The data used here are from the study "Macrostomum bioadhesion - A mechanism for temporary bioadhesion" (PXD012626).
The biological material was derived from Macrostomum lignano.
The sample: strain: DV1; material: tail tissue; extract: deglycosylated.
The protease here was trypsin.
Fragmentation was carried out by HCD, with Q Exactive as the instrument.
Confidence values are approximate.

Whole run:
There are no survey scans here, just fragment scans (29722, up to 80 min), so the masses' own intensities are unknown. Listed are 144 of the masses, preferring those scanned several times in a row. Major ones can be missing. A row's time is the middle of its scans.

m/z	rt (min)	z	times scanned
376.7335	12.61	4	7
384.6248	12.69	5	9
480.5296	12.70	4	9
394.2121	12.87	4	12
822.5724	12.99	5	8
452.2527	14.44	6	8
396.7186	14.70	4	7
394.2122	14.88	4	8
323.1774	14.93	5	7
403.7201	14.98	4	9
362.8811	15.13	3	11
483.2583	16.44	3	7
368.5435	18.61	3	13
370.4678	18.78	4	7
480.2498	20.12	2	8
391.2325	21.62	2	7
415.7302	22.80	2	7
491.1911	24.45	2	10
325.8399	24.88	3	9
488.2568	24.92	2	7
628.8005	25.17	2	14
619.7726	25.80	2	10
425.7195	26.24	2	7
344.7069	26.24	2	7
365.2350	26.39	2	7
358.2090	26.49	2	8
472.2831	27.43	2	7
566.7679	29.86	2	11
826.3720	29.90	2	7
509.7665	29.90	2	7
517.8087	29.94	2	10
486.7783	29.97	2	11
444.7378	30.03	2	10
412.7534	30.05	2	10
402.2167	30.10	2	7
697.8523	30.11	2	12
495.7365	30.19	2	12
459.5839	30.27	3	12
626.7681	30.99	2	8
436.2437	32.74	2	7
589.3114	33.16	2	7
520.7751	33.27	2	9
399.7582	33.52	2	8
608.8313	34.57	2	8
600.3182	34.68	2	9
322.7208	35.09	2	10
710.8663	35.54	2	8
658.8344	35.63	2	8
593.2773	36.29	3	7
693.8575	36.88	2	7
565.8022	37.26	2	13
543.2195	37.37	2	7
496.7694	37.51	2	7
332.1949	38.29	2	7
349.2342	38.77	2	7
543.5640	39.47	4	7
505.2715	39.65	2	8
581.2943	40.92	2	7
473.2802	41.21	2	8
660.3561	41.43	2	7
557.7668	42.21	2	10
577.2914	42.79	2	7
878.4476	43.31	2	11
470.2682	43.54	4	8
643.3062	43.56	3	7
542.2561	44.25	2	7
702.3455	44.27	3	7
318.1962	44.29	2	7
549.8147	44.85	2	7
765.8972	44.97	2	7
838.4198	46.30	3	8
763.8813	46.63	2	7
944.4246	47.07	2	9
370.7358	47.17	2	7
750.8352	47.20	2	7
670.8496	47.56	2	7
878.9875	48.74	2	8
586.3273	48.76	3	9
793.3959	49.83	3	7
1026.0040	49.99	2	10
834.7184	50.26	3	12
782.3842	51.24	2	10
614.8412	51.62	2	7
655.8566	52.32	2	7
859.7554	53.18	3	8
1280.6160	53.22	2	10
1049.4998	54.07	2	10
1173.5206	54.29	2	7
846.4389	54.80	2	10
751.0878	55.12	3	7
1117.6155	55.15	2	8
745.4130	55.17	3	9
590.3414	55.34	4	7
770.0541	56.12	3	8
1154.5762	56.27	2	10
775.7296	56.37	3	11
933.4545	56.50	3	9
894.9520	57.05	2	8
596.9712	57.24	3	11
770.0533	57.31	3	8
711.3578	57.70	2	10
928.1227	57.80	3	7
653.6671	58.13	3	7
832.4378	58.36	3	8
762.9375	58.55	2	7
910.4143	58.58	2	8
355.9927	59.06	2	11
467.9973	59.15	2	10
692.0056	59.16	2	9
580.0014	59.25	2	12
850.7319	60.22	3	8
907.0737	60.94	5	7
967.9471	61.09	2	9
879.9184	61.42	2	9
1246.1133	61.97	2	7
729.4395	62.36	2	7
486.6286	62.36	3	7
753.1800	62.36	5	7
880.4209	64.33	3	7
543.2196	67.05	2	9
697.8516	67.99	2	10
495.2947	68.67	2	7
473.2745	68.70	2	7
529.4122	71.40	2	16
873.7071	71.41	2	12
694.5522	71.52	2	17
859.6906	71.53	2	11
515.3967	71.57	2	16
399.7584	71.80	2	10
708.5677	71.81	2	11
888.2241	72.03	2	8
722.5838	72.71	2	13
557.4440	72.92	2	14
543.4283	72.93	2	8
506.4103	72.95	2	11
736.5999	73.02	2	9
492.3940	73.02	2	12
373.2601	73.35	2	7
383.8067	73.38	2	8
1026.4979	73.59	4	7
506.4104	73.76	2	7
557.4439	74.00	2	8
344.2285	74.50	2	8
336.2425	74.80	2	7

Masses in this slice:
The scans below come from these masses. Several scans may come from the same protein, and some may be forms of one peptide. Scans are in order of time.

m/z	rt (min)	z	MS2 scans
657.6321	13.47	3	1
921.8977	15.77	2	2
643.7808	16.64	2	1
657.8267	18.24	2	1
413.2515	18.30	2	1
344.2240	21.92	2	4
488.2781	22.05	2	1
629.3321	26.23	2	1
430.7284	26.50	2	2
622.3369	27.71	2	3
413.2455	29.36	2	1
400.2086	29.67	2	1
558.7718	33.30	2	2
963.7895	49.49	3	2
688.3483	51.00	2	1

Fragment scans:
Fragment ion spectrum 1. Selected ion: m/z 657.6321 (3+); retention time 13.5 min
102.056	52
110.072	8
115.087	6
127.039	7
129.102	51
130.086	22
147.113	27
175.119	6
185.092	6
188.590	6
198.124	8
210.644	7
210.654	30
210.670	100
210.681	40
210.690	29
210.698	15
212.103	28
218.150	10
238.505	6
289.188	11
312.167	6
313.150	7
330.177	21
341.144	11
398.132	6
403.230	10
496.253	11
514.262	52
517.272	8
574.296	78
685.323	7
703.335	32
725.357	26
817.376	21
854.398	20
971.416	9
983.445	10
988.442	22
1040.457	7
Marked peaks:
immonium E	102.056
y1-H2O	129.102
y1-NH3	130.086
y1	147.113
internal PS	185.092
b2-H2O	198.124
internal NP	212.103
y2	218.150
y3	289.188
b3-H2O	312.167
b3-NH3	313.150
b3	330.177
internal PNE	341.144
y4	403.230
b5-H2O	496.253
b5	514.262
y5	517.272
y6	574.296
y7-H2O	685.323
y7	703.335
b7	725.357
y8	817.376
b8	854.398
y10-NH3	971.416
b9	983.445
y10	988.442
b10	1040.457
Sequences that fit:
#1 KSNPSPNEEGNNEGNNAAK 99%

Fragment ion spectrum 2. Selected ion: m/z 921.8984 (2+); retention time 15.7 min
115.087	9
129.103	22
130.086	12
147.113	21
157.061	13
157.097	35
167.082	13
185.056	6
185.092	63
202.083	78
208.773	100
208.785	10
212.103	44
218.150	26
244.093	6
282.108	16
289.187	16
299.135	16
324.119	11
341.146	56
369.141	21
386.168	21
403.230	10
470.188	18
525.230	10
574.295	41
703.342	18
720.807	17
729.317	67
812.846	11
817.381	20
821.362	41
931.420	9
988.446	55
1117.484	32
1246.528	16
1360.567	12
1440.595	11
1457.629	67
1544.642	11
Against scan 1, this peptide measures about 128.09 Da lighter. The peaks in common include scan 1's y1, y2, y3, y4, y6, y7, y8 and y10. Moved by the same mass: scan 1's b3 to 202.083 (b2 here), b5 to 386.168 (b4 here).
Marked peaks:
y1-H2O	129.103
y1-NH3	130.086
y1	147.113
internal PS-CO	157.097
internal PS-H2O	167.082
b2-NH3	185.056
internal PS	185.092
b2	202.083
internal NP	212.103
y2	218.150
internal NE	244.093
b3-NH3	282.108
y3	289.187
b3	299.135
internal PNE	341.146
b4-NH3	369.141
b4	386.168
y4	403.230
internal PNEE	470.188
internal PSPNE	525.230
y6	574.295
y7	703.342
y14-NH3^2+	720.807
y14^2+	729.317
y16-NH3^2+	812.846
y8	817.381
y16^2+	821.362
y9	931.420
y10	988.446
y11	1117.484
y12	1246.528
y13	1360.567
y14-NH3	1440.595
y14	1457.629
Sequences that fit:
#1 SNPSPNEEGNNEGNNAAK 99%

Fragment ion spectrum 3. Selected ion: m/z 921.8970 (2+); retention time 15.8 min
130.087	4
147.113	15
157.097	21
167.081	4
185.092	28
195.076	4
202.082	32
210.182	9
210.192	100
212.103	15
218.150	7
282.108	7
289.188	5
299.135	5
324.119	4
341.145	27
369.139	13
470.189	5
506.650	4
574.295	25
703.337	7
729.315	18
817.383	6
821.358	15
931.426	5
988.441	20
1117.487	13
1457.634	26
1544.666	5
The same precursor as scan 2 and at about the same time. Recurring here: that scan's y7, y8, y9, y10, y11, y14, y14^2+ and y16^2+.
Marked peaks:
y1-NH3	130.087
y1	147.113
internal PS-CO	157.097
internal PS-H2O	167.081
internal PS	185.092
b2	202.082
internal NP	212.103
y2	218.150
b3-NH3	282.108
y3	289.188
b3	299.135
internal PNE	341.145
b4-NH3	369.139
internal PNEE	470.189
y6	574.295
y7	703.337
y14^2+	729.315
y8	817.383
y16^2+	821.358
y9	931.426
y10	988.441
y11	1117.487
y14	1457.634
y15	1544.666
Sequences that fit:
#1 SNPSPNEEGNNEGNNAAK 99%

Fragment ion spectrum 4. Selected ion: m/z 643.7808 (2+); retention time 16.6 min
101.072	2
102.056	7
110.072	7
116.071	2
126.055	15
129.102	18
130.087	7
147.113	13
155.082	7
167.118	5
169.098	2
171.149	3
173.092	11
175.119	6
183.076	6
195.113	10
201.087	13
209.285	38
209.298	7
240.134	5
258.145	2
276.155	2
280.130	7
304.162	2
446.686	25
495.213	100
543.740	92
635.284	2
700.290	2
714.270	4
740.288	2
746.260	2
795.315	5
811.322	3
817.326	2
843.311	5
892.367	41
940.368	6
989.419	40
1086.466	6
Marked peaks:
immonium Q	101.072
a1	102.056
y1-H2O	129.102
y1-NH3	130.087
y1	147.113
internal PP-CO	167.118
internal AP	169.098
a2	173.092
b2-H2O	183.076
internal PP	195.113
b2	201.087
y2-H2O	258.145
y2	276.155
b3-H2O	280.130
y7^2+	446.686
y8^2+	495.213
y9^2+	543.740
y5	635.284
internal PPC[Carbamidomethyl]C[Carbamidomethyl]QA	714.270
internal PPPC[Carbamidomethyl]C[Carbamidomethyl]Q	740.288
internal PC[Carbamidomethyl]C[Carbamidomethyl]QAE	746.260
y6	795.315
y7	892.367
b8	940.368
y8	989.419
y9	1086.466
Sequences that fit:
#1 EAPPPC[Carbamidomethyl]C[Carbamidomethyl]QAEK 99%

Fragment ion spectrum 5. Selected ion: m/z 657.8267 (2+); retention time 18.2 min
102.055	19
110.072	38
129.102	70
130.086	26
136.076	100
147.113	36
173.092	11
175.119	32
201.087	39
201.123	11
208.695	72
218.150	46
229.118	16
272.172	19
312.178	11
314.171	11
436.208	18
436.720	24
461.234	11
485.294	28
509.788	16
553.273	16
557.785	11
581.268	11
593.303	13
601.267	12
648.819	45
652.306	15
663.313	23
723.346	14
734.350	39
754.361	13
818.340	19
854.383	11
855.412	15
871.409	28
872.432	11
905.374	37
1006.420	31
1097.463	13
Marked peaks:
a1	102.055
a2	173.092
y1	175.119
b2	201.087
y2	272.172
b3	314.171
y9^2+	436.720
y4	485.294
y11^2+	557.785
y12^2+	593.303
precursor-H2O^2+	648.819
y8-NH3	754.361
y9-NH3	855.412
y9	872.432
Sequences that fit:
#1 EALETGGGDGRPR 90%
Likely interfering peptide: LDNTHAAMNEAK, charge 2, m/z 657.81; its peaks: y1 147.113, y2 218.150, b2 229.118, y4 461.234, b5 581.268, b6 652.306, y6 663.313, b7 723.346, y7 734.350, b8 854.383, y8 871.409, b10 1097.463

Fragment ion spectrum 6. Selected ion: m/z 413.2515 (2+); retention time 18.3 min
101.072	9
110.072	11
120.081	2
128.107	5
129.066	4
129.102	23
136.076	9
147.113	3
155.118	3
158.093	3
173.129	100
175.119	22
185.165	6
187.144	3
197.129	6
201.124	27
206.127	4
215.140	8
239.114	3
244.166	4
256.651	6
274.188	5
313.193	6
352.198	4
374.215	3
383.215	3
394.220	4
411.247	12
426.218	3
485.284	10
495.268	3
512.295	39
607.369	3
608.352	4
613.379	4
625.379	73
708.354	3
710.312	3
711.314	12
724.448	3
Marked peaks:
immonium H	110.072
y1-NH3	158.093
a2	173.129
y1	175.119
internal IT-CO	187.144
internal IT-H2O	197.129
b2	201.124
internal IT	215.140
internal TH	239.114
y4^2+	256.651
y2	274.188
y5^2+	313.193
internal ITH	352.198
y3-NH3	394.220
y3	411.247
y4-NH3	495.268
y4	512.295
y5-H2O	607.369
y5-NH3	608.352
y5	625.379
y6	724.448
Sequences that fit:
#1 TVITHVR 99%

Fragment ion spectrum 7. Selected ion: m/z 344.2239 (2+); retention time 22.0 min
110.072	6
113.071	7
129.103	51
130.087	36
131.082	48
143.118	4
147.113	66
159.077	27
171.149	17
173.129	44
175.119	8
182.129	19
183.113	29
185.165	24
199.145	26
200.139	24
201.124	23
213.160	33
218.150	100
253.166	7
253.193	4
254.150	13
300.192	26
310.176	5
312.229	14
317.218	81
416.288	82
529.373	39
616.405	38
Marked peaks: -
Sequences that fit: not identified

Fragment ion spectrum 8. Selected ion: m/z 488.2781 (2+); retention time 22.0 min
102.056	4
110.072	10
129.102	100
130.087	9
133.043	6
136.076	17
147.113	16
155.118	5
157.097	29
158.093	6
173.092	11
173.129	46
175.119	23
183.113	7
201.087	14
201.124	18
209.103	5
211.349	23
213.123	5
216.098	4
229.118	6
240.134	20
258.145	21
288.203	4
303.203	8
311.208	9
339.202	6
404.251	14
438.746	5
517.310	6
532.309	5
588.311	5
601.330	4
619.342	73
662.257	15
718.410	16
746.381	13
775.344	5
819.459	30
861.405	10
Marked peaks:
a2	129.102
y1-NH3	130.087
y1	147.113
b2	157.097
internal VT-CO	173.129
internal VT-H2O	183.113
internal VT	201.124
internal SQ	216.098
b3-H2O	240.134
b3	258.145
y3	303.203
b4-H2O	339.202
y4	404.251
y5	532.309
y6-H2O	601.330
y6	619.342
y7	718.410
y8	819.459
Sequences that fit:
#1 GVTVSQTGVK 99%

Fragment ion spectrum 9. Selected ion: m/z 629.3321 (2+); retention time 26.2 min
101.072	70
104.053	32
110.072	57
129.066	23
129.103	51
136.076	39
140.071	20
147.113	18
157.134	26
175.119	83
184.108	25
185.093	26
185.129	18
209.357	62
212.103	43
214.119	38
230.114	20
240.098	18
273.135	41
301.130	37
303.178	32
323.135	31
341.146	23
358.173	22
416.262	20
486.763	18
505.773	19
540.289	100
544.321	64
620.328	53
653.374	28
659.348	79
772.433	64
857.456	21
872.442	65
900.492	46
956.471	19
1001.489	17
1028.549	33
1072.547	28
Marked peaks:
a1	101.072
y1	175.119
b2-H2O	212.103
b2	230.114
y2	303.178
b3-NH3	341.146
b3	358.173
y3	416.262
y8-H2O^2+	505.773
y4	544.321
precursor-H2O^2+	620.328
y5	659.348
y6	772.433
y7	900.492
y8	1028.549
Sequences that fit:
#1 QTQQLDQLQR 99%

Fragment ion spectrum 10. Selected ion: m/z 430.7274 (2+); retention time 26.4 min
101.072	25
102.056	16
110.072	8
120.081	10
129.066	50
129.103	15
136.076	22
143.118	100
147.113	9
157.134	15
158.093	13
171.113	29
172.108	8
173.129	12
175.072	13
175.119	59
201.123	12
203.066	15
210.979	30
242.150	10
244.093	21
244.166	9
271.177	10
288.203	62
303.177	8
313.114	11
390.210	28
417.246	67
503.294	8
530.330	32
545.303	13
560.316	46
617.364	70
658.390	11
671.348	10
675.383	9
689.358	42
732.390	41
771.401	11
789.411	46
Marked peaks:
a2	101.072
immonium E	102.056
b2	129.066
y1-NH3	158.093
internal SI-CO	173.129
internal DS-CO	175.072
y1	175.119
internal SI	201.123
internal DS	203.066
b3	244.093
y2-NH3	271.177
y2	288.203
b4-H2O	313.114
y3	417.246
y4	530.330
y5	617.364
y6	732.390
y7-H2O	771.401
y7	789.411
Sequences that fit:
#1 AGDSIEIR 99%

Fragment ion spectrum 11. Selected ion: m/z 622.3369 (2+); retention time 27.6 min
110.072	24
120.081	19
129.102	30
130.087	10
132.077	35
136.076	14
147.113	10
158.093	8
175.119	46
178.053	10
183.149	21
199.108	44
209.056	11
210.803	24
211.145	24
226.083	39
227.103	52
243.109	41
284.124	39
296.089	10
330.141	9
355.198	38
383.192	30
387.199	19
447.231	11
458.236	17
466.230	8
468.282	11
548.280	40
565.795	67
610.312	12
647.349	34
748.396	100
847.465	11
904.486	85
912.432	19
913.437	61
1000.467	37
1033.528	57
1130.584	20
Marked peaks:
y1-NH3	158.093
y1	175.119
a2	183.149
internal PE-CO	199.108
b2	211.145
internal PE	227.103
internal PEG	284.124
internal PEGV	383.192
y4	447.231
y5	548.280
y11^2+	565.795
y6	647.349
y7	748.396
y8	847.465
y9	904.486
y10	1033.528
y11	1130.584
Sequences that fit:
#1 IPEGVTVTANSR 99%

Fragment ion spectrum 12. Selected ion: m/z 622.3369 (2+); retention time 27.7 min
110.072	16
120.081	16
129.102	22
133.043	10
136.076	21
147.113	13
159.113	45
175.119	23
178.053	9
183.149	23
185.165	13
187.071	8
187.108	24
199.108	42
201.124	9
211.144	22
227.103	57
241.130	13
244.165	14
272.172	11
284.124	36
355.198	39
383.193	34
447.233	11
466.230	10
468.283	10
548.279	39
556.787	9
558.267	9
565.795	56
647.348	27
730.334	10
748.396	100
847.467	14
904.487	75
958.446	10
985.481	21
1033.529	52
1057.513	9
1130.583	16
The same precursor as scan 11 and at about the same time. Recurring here: scan 11's y5, y6, y7, y8, y9, y10, y11 and y11^2+.
Marked peaks:
y1	175.119
a2	183.149
internal EG	187.071
internal PE-CO	199.108
internal VT	201.124
b2	211.144
internal PE	227.103
internal PEG	284.124
internal PEGV	383.193
y4	447.233
y5	548.279
y11-H2O^2+	556.787
y11^2+	565.795
y6	647.348
y7	748.396
y8	847.467
y9	904.487
y10	1033.529
y11	1130.583
Sequences that fit:
#1 IPEGVTVTANSR 99%

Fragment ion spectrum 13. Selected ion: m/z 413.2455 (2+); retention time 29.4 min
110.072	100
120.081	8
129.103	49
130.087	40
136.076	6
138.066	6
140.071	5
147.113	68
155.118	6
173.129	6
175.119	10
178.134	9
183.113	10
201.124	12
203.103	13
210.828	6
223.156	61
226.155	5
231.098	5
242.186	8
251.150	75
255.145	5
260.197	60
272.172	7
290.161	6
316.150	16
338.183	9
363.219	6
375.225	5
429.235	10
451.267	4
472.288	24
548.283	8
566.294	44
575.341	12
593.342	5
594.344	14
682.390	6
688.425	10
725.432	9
Marked peaks:
immonium H	110.072
y1-H2O	129.103
y1-NH3	130.087
y1	147.113
internal LS-CO	173.129
internal LS-H2O	183.113
internal LS	201.124
a2	223.156
y2-H2O	242.186
b2	251.150
y2	260.197
internal SLD	316.150
b3	338.183
y3	375.225
internal LSLD	429.235
b4	451.267
b5-H2O	548.283
b5	566.294
y5	575.341
y6	688.425
Sequences that fit:
#1 HLSLDIK 99%

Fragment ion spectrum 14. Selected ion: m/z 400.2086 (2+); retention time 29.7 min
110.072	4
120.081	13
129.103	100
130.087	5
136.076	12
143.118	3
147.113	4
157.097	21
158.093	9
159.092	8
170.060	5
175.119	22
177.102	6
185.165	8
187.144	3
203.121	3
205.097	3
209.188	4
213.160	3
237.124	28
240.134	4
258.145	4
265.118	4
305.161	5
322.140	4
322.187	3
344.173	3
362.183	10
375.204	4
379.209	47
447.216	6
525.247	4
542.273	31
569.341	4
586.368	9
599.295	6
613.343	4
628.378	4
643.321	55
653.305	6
Marked peaks:
immonium F	120.081
a2	129.103
immonium Y	136.076
b2	157.097
y1-NH3	158.093
y1	175.119
internal GF-CO	177.102
internal GF	205.097
internal TY-CO	237.124
b3-H2O	240.134
b3	258.145
internal TY	265.118
y2-NH3	305.161
internal TYG	322.140
y2	322.187
y3-NH3	362.183
y3	379.209
y4-NH3	525.247
y4	542.273
y5	643.321
Sequences that fit:
#1 GVTYGFR 99%

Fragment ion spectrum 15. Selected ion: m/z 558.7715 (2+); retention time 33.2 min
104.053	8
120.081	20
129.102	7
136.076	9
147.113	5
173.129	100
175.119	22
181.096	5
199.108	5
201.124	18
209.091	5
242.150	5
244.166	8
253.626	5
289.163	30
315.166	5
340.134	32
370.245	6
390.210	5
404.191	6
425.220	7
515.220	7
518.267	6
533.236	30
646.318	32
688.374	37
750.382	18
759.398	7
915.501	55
Marked peaks:
immonium M	104.053
y1	175.119
a2	199.108
b2-H2O	209.091
y3	289.163
b3-H2O	340.134
y4	404.191
y5-H2O	515.220
y5	533.236
y6	646.318
y7	759.398
Sequences that fit:
#1 EPMLIEDGGR 99%

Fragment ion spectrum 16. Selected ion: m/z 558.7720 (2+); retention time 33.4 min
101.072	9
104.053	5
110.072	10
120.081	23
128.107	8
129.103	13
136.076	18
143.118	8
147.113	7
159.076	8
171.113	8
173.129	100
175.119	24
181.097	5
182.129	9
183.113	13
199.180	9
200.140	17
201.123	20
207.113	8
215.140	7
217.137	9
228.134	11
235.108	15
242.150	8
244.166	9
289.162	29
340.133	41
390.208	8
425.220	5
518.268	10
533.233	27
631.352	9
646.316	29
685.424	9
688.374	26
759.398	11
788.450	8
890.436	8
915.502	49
Same precursor as scan 15 and at about the same time. The peaks in common include scan 15's y1, y3, y5, y6 and y7.
Marked peaks:
immonium M	104.053
y1	175.119
y3	289.162
b3-H2O	340.133
y5	533.233
y6	646.316
y7	759.398
y8	890.436
Sequences that fit:
#1 EPMLIEDGGR 98%

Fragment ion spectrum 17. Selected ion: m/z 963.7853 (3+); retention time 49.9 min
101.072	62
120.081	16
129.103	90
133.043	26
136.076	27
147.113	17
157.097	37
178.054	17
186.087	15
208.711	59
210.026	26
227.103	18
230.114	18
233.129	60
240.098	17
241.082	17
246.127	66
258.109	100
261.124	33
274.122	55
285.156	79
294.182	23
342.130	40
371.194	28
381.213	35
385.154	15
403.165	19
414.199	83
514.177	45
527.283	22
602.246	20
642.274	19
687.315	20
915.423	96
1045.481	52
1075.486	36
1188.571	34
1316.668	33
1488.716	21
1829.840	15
Marked peaks: -
Sequences that fit: no confident match

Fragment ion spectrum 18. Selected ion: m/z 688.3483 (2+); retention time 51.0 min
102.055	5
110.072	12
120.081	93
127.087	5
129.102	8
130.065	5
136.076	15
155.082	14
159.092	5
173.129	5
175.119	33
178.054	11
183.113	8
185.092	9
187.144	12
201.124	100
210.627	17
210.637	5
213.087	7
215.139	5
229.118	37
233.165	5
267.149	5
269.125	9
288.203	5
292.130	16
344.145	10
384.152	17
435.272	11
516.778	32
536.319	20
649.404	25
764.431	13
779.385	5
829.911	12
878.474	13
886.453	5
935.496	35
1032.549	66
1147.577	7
Marked peaks:
immonium F	120.081
internal PG-CO	127.087
internal PG	155.082
y1	175.119
internal DP-CO	185.092
internal LT-CO	187.144
a2	201.124
internal DP	213.087
internal LT	215.139
b2	229.118
internal PGN	269.125
y2	288.203
b3	344.145
internal DPGN	384.152
y3	435.272
y9^2+	516.778
y4	536.319
y5	649.404
y6	764.431
y7	878.474
y8	935.496
y9	1032.549
y10	1147.577
Sequences that fit:
#1 DLDPGNDLTFLR 99%

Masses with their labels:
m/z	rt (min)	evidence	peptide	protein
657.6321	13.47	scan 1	KSNPSPNEEGNNEGNNAAK	Amino acid transporter (A0A267GPK7)
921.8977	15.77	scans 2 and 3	SNPSPNEEGNNEGNNAAK	Amino acid transporter (A0A267GPK7)
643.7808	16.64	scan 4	EAPPPC[Carbamidomethyl]C[Carbamidomethyl]QAEK	CHCH domain-containing protein (A0A267DB49)
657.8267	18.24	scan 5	EALETGGGDGRPR	Amino acid transporter (A0A267GPK7)
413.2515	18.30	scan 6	TVITHVR	Cysteine protease (A0A1I8G4J3)
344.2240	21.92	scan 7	unknown	-
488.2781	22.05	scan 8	GVTVSQTGVK	Cysteine protease (A0A1I8G4J3)
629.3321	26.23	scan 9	QTQQLDQLQR	CHCH domain-containing protein (A0A267DB49)
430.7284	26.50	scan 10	AGDSIEIR	Cysteine protease (A0A1I8G4J3)
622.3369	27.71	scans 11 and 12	IPEGVTVTANSR	Cysteine protease (A0A1I8G4J3)
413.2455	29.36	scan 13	HLSLDIK	Cysteine protease (A0A1I8G4J3)
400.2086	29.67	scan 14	GVTYGFR	Cysteine protease (A0A1I8G4J3)
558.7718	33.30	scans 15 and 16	EPMLIEDGGR	Amino acid transporter (A0A267GPK7)
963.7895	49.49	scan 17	unknown	-
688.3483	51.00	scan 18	DLDPGNDLTFLR	Roadblock/LAMTOR2 domain-containing protein (A0A267FK86)

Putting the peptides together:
- Scans 1, 2, 3, 5, 15 and 16: 4 peptides of Amino acid transporter (BOX15_Mlig018090g2, A0A267GPK7). These scans cover residues 14-42 and 541-553 of its 595 residues.
- Scans 4 and 9: 2 peptides of CHCH domain-containing protein (BOX15_Mlig027400g2, A0A267DB49). These scans cover residues 78-87 and 126-136 of its 187 residues.
- Scans 6, 8, 10, 11, 12, 13 and 14: 6 peptides of Cysteine protease (A0A1I8G4J3). These scans cover residues 12-23, 40-46, 71-77, 82-88, 107-114 and 130-139 of its 646 residues.